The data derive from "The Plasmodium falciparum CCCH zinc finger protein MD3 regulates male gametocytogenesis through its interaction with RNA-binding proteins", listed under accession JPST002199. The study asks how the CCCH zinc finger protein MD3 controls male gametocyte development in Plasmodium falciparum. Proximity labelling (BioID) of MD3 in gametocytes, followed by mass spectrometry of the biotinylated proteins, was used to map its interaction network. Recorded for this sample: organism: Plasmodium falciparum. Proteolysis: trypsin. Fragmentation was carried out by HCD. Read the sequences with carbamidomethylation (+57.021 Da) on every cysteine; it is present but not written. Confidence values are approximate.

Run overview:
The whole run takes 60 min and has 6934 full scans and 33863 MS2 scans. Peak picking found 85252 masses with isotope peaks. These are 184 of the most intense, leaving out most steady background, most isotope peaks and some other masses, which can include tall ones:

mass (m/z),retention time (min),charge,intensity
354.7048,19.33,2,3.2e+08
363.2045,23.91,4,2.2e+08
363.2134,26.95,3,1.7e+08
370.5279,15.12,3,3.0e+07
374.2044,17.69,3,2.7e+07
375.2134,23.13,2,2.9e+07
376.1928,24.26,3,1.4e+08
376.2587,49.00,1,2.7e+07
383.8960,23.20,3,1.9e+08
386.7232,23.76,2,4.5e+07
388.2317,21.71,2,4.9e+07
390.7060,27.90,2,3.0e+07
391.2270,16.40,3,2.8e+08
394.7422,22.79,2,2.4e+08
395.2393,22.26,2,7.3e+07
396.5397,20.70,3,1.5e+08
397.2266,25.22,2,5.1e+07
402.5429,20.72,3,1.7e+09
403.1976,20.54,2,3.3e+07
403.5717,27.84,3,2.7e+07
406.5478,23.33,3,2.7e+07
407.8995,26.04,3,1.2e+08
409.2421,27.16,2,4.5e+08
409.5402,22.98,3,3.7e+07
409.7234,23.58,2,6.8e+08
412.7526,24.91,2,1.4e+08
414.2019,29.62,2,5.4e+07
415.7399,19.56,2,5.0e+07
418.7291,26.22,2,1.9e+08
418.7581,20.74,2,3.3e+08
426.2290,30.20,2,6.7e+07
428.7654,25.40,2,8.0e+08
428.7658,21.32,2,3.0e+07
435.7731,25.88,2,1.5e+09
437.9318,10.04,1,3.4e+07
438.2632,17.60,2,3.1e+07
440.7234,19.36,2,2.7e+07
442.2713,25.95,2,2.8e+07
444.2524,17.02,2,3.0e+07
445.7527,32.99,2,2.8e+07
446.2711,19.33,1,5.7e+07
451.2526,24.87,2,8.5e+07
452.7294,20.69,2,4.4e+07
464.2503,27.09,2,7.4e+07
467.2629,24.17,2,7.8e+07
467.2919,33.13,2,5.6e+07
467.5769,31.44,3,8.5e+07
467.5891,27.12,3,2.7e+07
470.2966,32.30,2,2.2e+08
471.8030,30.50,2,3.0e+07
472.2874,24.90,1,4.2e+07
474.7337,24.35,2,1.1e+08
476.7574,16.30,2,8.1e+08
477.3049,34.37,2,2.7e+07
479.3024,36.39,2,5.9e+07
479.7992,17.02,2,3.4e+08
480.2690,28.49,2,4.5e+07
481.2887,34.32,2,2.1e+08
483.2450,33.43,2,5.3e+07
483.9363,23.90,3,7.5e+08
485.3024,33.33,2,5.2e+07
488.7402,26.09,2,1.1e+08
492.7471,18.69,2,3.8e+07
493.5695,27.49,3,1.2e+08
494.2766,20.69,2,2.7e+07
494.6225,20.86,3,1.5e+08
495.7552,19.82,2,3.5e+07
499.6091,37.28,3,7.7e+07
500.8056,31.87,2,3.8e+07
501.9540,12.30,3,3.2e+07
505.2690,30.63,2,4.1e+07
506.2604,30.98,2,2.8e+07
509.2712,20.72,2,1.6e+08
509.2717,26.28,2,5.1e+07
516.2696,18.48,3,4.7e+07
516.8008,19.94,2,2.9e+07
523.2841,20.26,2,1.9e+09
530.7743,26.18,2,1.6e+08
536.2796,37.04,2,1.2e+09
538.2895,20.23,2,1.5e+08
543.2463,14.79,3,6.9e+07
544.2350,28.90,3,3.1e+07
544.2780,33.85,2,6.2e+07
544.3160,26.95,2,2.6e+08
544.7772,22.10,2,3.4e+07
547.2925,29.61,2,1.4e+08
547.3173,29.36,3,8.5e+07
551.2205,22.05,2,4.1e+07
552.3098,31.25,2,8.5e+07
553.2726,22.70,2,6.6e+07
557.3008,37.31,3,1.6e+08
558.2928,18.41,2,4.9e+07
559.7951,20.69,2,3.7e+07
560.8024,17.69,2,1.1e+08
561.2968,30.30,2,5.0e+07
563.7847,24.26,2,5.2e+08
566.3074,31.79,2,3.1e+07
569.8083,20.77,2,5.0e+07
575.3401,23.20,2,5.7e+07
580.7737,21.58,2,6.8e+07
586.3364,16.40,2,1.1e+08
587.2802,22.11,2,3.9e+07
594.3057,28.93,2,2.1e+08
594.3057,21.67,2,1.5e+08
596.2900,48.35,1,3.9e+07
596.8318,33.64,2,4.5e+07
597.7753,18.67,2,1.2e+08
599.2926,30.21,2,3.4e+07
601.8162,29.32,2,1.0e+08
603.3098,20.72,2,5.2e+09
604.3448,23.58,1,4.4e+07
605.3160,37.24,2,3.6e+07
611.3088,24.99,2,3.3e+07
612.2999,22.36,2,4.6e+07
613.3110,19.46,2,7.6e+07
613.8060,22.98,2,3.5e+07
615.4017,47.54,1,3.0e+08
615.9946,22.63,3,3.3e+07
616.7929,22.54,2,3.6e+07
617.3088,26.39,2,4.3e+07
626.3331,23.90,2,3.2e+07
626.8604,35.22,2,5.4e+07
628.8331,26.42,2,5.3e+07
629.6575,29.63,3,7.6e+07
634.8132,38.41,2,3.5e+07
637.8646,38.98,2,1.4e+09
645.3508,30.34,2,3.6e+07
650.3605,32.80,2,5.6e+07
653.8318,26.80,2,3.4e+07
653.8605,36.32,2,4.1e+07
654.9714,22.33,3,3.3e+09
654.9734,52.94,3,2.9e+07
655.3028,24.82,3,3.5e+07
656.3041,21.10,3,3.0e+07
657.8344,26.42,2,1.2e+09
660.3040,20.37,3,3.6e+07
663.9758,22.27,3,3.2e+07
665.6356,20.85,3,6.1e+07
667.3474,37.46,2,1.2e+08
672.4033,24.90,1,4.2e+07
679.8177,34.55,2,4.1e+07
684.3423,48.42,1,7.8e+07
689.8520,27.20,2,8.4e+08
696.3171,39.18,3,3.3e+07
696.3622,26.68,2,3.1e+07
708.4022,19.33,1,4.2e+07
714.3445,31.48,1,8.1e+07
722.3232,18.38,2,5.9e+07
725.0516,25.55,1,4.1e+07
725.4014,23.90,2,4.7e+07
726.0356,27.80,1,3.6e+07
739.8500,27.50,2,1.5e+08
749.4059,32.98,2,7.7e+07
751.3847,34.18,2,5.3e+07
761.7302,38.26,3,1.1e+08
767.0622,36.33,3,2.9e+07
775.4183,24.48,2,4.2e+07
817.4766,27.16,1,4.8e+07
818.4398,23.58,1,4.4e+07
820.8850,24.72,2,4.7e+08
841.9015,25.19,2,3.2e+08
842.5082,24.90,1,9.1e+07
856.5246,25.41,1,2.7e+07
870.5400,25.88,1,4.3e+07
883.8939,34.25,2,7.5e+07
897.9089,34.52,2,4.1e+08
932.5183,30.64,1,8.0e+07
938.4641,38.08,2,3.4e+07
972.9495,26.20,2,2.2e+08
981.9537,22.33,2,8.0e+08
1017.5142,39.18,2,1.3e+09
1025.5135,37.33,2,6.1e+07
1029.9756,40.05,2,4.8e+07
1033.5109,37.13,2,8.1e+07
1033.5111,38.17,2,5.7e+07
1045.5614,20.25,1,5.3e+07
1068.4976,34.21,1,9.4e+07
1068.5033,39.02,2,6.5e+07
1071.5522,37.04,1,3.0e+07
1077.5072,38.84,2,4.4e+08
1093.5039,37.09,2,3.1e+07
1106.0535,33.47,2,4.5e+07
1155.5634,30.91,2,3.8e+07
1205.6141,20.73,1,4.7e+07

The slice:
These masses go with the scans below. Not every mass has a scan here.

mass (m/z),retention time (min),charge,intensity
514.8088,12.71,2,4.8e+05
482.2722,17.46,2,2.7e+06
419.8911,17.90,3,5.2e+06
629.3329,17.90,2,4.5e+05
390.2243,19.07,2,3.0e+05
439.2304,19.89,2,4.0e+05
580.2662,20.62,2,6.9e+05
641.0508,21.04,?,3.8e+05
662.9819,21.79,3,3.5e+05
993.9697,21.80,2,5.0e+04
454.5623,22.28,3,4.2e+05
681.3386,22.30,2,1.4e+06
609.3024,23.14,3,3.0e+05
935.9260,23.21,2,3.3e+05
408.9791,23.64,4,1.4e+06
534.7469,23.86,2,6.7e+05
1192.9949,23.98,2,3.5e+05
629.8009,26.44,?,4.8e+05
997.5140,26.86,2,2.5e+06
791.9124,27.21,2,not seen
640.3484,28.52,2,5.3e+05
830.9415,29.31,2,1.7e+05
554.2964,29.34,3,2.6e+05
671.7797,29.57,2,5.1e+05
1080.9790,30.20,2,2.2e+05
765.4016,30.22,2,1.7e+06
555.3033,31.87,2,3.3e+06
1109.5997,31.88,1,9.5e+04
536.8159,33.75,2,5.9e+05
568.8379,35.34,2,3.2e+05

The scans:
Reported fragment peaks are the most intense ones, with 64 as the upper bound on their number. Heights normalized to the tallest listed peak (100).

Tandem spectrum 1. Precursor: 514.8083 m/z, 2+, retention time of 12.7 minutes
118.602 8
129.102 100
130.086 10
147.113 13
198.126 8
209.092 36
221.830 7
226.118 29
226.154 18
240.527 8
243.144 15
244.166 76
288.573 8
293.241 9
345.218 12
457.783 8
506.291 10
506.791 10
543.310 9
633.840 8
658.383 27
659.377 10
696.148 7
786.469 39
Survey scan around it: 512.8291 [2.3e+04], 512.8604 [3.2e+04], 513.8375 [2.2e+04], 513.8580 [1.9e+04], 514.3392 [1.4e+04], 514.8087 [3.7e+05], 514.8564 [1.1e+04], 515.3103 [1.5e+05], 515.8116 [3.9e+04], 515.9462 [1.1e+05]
Matches:
1) NKKVDVTPK [95%]
Peak labels: 147.113 y1, 244.166 y2, 345.218 y3, 658.383 y6, 786.469 y7, 457.783 y8++, 243.144 b2, 129.102 y1-H2O, 130.086 y1-NH3, 226.154 y2-H2O, 226.118 b2-NH3, 506.291 precursor-NH3++, 506.791 precursor-NH3++ M+1

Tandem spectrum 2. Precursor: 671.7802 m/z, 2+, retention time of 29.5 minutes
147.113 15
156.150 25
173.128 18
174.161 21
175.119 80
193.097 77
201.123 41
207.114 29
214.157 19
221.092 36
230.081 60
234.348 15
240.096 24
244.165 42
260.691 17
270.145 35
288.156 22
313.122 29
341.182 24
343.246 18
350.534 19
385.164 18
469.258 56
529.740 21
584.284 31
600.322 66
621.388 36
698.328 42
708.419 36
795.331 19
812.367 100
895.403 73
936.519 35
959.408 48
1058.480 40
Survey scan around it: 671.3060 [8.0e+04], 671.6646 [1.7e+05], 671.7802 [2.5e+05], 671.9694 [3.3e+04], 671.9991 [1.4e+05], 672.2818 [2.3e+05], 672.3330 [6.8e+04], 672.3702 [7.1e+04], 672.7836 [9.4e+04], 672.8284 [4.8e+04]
Matches:
1) GYYM[+15.9949]NNDFFR [99%]
Peak labels: 175.119 y1, 469.258 y3, 584.284 y4, 698.328 y5, 812.367 y6, 959.408 y7, 221.092 b2, 795.331 y6-NH3, 895.403 y7-CH4SO, 193.097 a2

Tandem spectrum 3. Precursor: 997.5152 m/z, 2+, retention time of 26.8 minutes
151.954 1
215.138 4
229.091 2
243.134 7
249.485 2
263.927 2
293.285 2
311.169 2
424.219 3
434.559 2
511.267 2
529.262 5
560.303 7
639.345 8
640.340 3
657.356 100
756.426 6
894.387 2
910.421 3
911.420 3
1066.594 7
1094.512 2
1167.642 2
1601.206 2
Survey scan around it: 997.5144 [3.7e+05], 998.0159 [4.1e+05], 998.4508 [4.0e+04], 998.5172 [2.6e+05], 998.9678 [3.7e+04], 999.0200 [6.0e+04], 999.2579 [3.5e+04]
Matches:
1) ELIENNNTPNVVPPTQSK [90%]
Peak labels: 560.303 y5, 657.356 y6, 756.426 y7, 1066.594 y10, 1167.642 y11, 243.134 b2, 639.345 y6-H2O, 640.340 y6-NH3, 910.421 b8-H2O, 911.420 b8-NH3, 215.138 a2, 229.091 internal NN, 311.169 internal PNV, 424.219 internal PPTQ

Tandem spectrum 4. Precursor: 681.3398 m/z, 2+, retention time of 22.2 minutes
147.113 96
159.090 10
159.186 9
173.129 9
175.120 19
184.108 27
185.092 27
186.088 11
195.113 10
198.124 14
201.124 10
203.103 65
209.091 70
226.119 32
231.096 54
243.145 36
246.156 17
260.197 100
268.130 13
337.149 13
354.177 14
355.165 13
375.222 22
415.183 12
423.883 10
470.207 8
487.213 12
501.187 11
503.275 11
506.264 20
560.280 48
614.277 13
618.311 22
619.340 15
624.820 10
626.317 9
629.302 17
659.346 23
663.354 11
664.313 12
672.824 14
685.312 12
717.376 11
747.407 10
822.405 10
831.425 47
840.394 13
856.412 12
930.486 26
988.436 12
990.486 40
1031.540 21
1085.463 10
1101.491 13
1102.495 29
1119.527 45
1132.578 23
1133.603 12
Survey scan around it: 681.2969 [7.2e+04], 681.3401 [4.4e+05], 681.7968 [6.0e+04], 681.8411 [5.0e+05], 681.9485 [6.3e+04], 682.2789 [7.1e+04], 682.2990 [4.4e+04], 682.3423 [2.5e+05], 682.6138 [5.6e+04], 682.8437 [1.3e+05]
Matches:
1) NKEDQQIMDIK [99%]
Peak labels: 147.113 y1, 260.197 y2, 375.222 y3, 506.264 y4, 619.340 y5, 747.407 y6, 990.486 y8, 1119.527 y9, 560.280 y9++, 243.145 b2, 487.213 b4, 856.412 b7, 1102.495 b9, 226.119 b2-NH3, 354.177 b3-H2O, 355.165 b3-NH3, 1085.463 b9-NH3, 672.824 precursor-NH3++

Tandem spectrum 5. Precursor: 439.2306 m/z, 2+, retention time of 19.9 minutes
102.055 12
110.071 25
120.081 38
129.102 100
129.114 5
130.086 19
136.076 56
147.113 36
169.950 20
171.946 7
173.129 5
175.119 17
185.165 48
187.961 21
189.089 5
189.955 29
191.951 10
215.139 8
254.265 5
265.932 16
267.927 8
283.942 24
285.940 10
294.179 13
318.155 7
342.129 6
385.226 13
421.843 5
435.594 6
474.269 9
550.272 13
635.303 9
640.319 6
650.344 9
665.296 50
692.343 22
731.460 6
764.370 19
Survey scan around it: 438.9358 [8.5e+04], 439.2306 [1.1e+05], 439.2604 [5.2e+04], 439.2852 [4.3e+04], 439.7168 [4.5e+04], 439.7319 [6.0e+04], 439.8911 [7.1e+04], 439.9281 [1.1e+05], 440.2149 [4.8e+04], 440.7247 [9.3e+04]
Matches: unknown

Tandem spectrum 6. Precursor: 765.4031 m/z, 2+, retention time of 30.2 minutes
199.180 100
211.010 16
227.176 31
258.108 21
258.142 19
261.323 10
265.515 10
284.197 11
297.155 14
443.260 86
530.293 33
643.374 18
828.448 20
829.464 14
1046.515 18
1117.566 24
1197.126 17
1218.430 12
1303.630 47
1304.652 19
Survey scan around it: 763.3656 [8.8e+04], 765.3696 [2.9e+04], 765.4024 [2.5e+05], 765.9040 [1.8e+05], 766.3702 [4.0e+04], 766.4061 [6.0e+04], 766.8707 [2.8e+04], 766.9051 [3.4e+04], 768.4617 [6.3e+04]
Matches:
1) LIGEAW[+31.9898]GQLSPAQK [90%]
Peak labels: 443.260 y4, 530.293 y5, 643.374 y6, 828.448 y8, 1046.515 y9, 1117.566 y10, 1303.630 y12, 227.176 b2, 284.197 b3, 258.142 y2-NH3, 199.180 a2, 258.108 internal GEA, 297.155 internal PAQ

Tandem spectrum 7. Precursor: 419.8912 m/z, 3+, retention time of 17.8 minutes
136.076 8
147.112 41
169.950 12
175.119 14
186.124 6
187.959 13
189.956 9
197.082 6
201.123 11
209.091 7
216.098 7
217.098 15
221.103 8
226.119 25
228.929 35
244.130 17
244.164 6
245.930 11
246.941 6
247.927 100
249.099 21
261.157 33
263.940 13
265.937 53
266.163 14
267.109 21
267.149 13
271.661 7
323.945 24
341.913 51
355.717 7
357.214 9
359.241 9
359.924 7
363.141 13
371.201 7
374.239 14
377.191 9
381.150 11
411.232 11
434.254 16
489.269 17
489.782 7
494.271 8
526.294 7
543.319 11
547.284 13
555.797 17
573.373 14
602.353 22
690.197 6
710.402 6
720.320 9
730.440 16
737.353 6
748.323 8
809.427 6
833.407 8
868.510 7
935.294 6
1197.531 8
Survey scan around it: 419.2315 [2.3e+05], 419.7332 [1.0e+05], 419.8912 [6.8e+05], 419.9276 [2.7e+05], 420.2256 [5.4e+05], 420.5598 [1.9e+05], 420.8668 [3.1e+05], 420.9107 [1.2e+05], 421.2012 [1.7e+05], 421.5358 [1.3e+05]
Matches:
1) FNEHKIDINK [99%]
Peak labels: 147.112 y1, 261.157 y2, 374.239 y3, 489.269 y4, 602.353 y5, 730.440 y6, 434.254 y7++, 555.797 y9++, 244.130 y2-NH3, 357.214 y3-NH3, 547.284 b9-H2O++, 363.141 internal NEH-H2O, 381.150 internal NEH, 494.271 internal HKID

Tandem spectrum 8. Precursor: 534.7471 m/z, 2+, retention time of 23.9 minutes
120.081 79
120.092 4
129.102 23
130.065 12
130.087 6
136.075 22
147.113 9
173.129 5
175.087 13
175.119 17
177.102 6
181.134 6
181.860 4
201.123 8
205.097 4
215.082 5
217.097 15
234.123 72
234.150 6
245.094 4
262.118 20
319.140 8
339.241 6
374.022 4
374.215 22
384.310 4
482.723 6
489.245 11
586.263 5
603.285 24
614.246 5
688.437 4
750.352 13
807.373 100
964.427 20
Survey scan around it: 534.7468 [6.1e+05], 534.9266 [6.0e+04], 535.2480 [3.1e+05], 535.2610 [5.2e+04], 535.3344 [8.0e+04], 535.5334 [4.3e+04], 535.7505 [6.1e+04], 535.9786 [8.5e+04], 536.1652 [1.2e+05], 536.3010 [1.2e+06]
Matches:
1) NFGFNDAQR [99%]
Peak labels: 175.119 y1, 374.215 y3, 489.245 y4, 603.285 y5, 750.352 y6, 807.373 y7, 262.118 b2, 319.140 b3, 586.263 y5-NH3, 245.094 b2-NH3, 234.123 a2, 177.102 internal FG-CO, 205.097 internal FG, 120.081 imm(F)

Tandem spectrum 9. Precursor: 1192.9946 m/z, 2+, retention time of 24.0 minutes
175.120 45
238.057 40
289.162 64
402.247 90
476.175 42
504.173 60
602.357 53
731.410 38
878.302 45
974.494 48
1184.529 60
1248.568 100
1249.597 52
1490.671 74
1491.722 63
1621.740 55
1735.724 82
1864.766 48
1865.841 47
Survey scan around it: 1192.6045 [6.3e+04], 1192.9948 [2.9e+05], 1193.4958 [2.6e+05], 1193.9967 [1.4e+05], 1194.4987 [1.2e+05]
Matches:
1) QNDYENMNQCNNEETVLNR [99%]
Peak labels: 175.120 y1, 289.162 y2, 402.247 y3, 602.357 y5, 731.410 y6, 974.494 y8, 1248.568 y10, 1490.671 y12, 1735.724 y14, 1864.766 y15, 504.173 b4-NH3, 878.302 b7-NH3

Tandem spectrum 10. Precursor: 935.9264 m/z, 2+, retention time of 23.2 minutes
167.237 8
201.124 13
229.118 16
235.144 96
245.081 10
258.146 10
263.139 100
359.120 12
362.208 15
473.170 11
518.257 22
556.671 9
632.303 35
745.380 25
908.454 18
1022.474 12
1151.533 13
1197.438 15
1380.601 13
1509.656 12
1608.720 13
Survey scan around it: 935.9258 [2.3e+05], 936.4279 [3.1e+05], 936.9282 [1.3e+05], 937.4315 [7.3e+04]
Matches:
1) YVVENDENYINNEQK [99%]
Peak labels: 518.257 y4, 632.303 y5, 745.380 y6, 908.454 y7, 1022.474 y8, 1151.533 y9, 1380.601 y11, 1509.656 y12, 1608.720 y13, 263.139 b2, 362.208 b3, 258.146 y2-NH3, 235.144 a2, 201.124 internal VE-CO, 229.118 internal VE, 359.120 internal END

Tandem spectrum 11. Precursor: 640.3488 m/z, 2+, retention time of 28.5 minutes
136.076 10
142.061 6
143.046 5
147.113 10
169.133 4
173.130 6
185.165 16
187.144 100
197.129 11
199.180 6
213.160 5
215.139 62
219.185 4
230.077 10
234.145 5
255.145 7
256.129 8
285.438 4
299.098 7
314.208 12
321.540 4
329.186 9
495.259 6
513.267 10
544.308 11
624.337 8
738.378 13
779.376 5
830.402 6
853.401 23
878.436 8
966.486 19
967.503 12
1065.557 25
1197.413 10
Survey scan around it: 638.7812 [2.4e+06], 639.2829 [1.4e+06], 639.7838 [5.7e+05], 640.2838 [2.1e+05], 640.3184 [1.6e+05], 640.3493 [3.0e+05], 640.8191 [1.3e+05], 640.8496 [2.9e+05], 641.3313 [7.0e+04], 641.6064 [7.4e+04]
Matches:
1) TIVIDNGSGYIK [99%]
Peak labels: 147.113 y1, 624.337 y6, 738.378 y7, 853.401 y8, 966.486 y9, 1065.557 y10, 215.139 b2, 314.208 b3, 197.129 b2-H2O, 187.144 a2, 185.165 internal IV-CO, 213.160 internal IV, 230.077 internal DN, 136.076 imm(Y)

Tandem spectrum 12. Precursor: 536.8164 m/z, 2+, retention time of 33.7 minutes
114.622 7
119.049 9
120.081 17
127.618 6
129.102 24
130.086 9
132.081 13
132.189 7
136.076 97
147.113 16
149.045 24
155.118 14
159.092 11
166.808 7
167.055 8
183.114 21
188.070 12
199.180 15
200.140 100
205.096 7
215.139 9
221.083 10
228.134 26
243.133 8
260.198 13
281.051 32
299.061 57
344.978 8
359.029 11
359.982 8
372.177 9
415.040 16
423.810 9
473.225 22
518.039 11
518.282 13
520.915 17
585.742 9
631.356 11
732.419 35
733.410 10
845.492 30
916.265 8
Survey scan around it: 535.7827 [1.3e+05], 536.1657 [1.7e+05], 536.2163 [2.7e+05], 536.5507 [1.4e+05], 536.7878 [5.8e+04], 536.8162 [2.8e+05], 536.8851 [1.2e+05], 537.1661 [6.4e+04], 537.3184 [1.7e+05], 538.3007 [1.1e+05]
Matches:
1) NLITIEEIK [99%]
Peak labels: 147.113 y1, 260.198 y2, 518.282 y4, 631.356 y5, 732.419 y6, 845.492 y7, 228.134 b2, 129.102 y1-H2O, 130.086 y1-NH3, 200.140 a2, 372.177 internal IEE, 473.225 internal TIEE

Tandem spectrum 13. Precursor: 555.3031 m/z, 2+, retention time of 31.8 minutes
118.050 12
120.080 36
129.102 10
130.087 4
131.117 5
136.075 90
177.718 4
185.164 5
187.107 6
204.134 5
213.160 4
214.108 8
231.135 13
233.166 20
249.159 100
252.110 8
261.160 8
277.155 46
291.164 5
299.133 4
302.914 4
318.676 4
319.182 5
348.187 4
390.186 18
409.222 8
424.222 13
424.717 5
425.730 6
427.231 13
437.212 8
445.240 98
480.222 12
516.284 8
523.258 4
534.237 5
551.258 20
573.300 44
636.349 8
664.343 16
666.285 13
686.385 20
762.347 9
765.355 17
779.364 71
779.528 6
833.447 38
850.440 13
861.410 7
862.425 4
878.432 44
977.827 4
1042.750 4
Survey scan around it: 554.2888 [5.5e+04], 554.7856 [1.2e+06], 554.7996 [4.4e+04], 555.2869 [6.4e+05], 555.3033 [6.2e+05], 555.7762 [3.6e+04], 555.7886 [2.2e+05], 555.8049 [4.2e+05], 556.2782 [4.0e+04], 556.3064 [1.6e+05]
Matches:
1) YIFLGAPGSGK [99%]
Peak labels: 204.134 y2, 291.164 y3, 348.187 y4, 445.240 y5, 516.284 y6, 573.300 y7, 686.385 y8, 833.447 y9, 277.155 b2, 424.222 b3, 129.102 y1-H2O, 130.087 y1-NH3, 187.107 y2-NH3, 427.231 y5-H2O, 249.159 a2, 233.166 internal IF-CO, 261.160 internal IF, 299.133 internal PGSG, 120.080 imm(F), 136.075 imm(Y)

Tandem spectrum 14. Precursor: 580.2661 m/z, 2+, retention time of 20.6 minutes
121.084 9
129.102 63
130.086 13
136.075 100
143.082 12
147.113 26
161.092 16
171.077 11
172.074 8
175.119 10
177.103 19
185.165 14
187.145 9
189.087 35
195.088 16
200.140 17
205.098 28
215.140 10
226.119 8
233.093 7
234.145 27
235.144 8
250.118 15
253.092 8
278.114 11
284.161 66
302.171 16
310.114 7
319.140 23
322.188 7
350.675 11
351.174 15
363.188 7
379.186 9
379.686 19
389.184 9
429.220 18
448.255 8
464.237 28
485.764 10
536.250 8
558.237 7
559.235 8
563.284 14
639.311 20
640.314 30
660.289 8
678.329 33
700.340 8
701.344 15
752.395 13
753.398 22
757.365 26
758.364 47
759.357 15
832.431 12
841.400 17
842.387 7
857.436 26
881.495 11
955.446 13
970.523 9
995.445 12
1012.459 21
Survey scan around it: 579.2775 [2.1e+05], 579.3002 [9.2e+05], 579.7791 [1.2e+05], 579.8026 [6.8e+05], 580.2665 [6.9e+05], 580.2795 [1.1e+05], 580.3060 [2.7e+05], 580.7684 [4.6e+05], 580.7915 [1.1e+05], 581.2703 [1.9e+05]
Matches:
1) FGNYVDTESK [99%]
Peak labels: 147.113 y1, 234.145 y2, 363.188 y3, 464.237 y4, 678.329 y6, 841.400 y7, 955.446 y8, 1012.459 y9, 205.098 b2, 319.140 b3, 129.102 y1-H2O, 130.086 y1-NH3, 995.445 y9-NH3, 177.103 a2, 136.075 imm(Y)

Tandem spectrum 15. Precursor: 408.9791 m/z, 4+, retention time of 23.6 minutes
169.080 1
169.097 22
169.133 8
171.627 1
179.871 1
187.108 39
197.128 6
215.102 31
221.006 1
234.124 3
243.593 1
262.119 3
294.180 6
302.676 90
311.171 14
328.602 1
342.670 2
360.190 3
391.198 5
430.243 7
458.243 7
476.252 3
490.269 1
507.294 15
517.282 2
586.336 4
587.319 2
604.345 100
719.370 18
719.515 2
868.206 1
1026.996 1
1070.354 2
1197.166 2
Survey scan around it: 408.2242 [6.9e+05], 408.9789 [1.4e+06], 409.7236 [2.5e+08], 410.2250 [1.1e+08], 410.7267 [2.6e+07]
Matches: no peptide assigned

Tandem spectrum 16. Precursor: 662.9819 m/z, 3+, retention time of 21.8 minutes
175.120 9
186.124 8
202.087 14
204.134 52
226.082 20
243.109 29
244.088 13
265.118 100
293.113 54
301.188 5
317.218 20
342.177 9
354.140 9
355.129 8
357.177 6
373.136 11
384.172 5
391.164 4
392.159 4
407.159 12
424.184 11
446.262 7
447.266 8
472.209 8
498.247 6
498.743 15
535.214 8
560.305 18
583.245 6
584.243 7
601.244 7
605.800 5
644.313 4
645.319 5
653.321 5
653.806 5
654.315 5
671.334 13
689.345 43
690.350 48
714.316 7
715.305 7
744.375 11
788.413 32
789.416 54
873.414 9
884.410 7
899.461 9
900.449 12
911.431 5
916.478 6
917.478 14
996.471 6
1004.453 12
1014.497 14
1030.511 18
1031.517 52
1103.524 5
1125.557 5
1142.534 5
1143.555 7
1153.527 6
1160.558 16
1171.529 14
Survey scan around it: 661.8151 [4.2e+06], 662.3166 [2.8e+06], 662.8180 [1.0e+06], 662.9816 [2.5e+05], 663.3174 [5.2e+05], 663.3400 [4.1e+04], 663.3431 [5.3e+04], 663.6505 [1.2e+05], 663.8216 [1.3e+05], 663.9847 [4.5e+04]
Matches:
1) DKENNPSVVMENNNNIR [90%]
Peak labels: 175.120 y1, 744.375 y6, 873.414 y7, 1004.453 y8, 1103.524 y9, 645.319 y11++, 884.410 b8, 583.245 b5-H2O, 384.172 b7-H2O++

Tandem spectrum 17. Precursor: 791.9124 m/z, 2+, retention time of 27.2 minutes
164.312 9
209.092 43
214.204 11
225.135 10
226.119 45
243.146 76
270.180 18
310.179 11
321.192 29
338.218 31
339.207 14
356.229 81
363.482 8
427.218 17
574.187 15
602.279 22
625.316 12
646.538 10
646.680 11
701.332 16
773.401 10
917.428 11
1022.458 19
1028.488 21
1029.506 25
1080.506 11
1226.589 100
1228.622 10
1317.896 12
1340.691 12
Matches:
1) NKLPTPTEVYEYK as its M+1 isotope [90%]
Peak labels: 310.179 y2, 602.279 y4, 1028.488 y8, 1226.589 y10, 243.146 b2, 356.229 b3, 225.135 b2-H2O, 226.119 b2-NH3, 338.218 b3-H2O, 339.207 b3-NH3, 427.218 internal PTEV, 625.316 internal PTPTEV

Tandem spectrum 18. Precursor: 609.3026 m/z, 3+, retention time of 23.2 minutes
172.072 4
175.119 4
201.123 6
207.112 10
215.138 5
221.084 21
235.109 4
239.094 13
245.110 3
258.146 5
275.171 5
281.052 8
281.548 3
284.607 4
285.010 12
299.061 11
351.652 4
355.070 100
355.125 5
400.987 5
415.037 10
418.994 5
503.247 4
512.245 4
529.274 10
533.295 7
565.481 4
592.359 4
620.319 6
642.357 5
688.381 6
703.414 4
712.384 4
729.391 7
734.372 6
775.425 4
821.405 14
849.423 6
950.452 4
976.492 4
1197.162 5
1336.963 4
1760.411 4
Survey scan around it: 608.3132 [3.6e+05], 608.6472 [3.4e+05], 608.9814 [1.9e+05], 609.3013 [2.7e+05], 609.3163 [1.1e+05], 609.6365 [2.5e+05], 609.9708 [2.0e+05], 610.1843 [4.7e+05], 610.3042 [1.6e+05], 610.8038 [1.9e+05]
Matches:
1) KTNNAISFESNSGSLEK [99%]
Peak labels: 533.295 y5, 620.319 y6, 734.372 y7, 821.405 y8, 950.452 y9, 529.274 b5, 642.357 b6, 729.391 b7, 503.247 b9++, 258.146 y2-H2O, 512.245 b5-NH3

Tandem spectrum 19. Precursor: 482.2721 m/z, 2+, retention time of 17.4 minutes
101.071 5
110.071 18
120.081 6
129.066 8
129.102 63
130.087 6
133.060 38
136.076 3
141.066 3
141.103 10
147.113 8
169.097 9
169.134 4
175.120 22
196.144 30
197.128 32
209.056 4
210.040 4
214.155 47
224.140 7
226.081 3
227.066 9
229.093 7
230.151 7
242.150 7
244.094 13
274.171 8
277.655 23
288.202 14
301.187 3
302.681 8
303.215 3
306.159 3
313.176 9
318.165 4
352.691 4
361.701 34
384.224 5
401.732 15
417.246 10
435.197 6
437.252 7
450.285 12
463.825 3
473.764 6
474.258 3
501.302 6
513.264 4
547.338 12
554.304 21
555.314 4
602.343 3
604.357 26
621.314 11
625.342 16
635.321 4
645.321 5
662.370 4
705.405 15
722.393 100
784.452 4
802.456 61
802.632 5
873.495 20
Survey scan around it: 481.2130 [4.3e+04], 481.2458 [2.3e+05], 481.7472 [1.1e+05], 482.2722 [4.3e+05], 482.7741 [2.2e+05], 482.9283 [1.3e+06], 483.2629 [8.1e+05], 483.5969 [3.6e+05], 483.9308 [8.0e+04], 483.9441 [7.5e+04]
Matches:
1) QLPAHELR [99%]
Peak labels: 175.120 y1, 288.202 y2, 417.246 y3, 554.304 y4, 277.655 y4++, 625.342 y5, 313.176 y5++, 722.393 y6, 361.701 y6++, 242.150 b2, 352.691 y6-H2O++, 224.140 b2-H2O, 101.071 a1, 214.155 a2, 306.159 internal PAH, 435.197 internal PAHE, 110.071 imm(H)
Probably co-isolated: DQTTKAPTGPFKR, charge 3, m/z 482.93; its peaks: 244.094 b2, 303.215 y2, 450.285 y3, 547.338 y4, 604.357 y5, 645.321 b6, 705.405 y6, 802.456 y7, 873.495 y8

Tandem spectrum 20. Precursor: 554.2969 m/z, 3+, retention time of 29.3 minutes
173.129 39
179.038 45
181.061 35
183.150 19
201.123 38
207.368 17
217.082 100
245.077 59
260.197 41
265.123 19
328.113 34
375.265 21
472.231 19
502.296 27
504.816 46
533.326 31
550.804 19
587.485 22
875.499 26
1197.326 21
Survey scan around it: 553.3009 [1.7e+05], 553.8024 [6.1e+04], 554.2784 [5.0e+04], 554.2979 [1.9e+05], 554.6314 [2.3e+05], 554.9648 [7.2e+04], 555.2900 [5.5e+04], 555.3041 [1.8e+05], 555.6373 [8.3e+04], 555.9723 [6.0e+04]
Matches:
1) DETVVNKNDISSVLK [90%]
Peak labels: 260.197 y2, 533.326 y5, 875.499 y8, 502.296 y9++, 245.077 b2, 550.804 y10-NH3++, 328.113 b3-H2O, 217.082 a2, 173.129 internal TV-CO, 201.123 internal TV

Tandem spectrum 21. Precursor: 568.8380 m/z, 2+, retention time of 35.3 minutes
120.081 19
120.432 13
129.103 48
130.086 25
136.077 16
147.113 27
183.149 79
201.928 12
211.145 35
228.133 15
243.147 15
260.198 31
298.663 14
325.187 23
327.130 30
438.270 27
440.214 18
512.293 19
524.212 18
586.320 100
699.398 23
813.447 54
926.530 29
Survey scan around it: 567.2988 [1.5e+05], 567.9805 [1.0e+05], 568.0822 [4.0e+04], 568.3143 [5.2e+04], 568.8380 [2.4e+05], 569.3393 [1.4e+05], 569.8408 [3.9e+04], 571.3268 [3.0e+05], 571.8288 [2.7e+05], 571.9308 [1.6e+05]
Matches:
1) LPINIPNDLK [99%]
Peak labels: 147.113 y1, 260.198 y2, 586.320 y5, 699.398 y6, 813.447 y7, 926.530 y8, 512.293 y9++, 211.145 b2, 438.270 b4, 129.103 y1-H2O, 130.086 y1-NH3, 183.149 a2, 228.133 internal IN, 325.187 internal PIN, 327.130 internal PND, 440.214 internal IPND

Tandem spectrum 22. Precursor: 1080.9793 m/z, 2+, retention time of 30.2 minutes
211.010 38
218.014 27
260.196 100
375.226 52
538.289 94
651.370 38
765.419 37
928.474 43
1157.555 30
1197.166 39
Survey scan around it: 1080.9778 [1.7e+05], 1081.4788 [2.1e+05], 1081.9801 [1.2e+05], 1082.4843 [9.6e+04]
Matches:
1) LTDDNNSMNNNYNIYDIK [90%]
Peak labels: 260.196 y2, 375.226 y3, 538.289 y4, 651.370 y5, 765.419 y6, 928.474 y7

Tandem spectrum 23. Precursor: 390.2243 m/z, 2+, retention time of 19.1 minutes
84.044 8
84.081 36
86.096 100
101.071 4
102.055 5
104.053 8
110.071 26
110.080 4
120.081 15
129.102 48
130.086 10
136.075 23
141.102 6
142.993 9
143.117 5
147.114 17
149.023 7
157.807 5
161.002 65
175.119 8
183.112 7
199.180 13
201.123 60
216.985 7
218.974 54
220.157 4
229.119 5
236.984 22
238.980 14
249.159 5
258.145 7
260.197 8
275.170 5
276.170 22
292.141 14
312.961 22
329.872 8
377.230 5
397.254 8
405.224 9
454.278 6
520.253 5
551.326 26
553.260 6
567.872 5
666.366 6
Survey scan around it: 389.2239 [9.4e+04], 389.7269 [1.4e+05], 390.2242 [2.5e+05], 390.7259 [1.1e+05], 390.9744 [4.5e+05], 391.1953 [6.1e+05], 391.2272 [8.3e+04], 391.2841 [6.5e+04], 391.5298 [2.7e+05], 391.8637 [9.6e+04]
Matches:
1) DLPGHLK [80%]
Peak labels: 147.114 y1, 260.197 y2, 397.254 y3, 454.278 y4, 551.326 y5, 276.170 y5++, 229.119 b2, 520.253 b5, 129.102 y1-H2O, 130.086 y1-NH3, 201.123 a2, 292.141 internal PGH, 405.224 internal LPGH, 84.081 imm(K-NH3), 86.096 imm(L/I), 110.071 imm(H)

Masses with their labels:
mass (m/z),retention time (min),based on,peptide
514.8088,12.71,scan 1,NKKVDVTPK
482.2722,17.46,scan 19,QLPAHELR
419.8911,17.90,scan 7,FNEHKIDINK
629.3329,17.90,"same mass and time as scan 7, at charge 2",FNEHKIDINK
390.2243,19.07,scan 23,DLPGHLK (uncertain)
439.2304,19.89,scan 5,not assigned
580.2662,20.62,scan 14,FGNYVDTESK
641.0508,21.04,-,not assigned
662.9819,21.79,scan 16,DKENNPSVVMENNNNIR
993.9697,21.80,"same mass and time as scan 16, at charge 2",DKENNPSVVMENNNNIR
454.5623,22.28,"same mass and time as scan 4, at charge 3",NKEDQQIMDIK
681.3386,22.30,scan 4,NKEDQQIMDIK
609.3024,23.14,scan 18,KTNNAISFESNSGSLEK
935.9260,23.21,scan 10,YVVENDENYINNEQK
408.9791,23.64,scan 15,not assigned
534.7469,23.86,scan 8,NFGFNDAQR
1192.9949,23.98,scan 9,QNDYENMNQCNNEETVLNR
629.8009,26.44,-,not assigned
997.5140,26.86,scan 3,ELIENNNTPNVVPPTQSK
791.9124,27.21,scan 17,NKLPTPTEVYEYK as its M+1 isotope
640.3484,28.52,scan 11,TIVIDNGSGYIK
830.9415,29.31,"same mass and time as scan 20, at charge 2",DETVVNKNDISSVLK
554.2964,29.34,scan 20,DETVVNKNDISSVLK
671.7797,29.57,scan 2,GYYM[+15.9949]NNDFFR
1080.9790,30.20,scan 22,LTDDNNSMNNNYNIYDIK
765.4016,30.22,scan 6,LIGEAW[+31.9898]GQLSPAQK
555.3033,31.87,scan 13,YIFLGAPGSGK
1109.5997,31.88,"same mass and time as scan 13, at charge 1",YIFLGAPGSGK
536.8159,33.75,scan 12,NLITIEEIK
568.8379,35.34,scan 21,LPINIPNDLK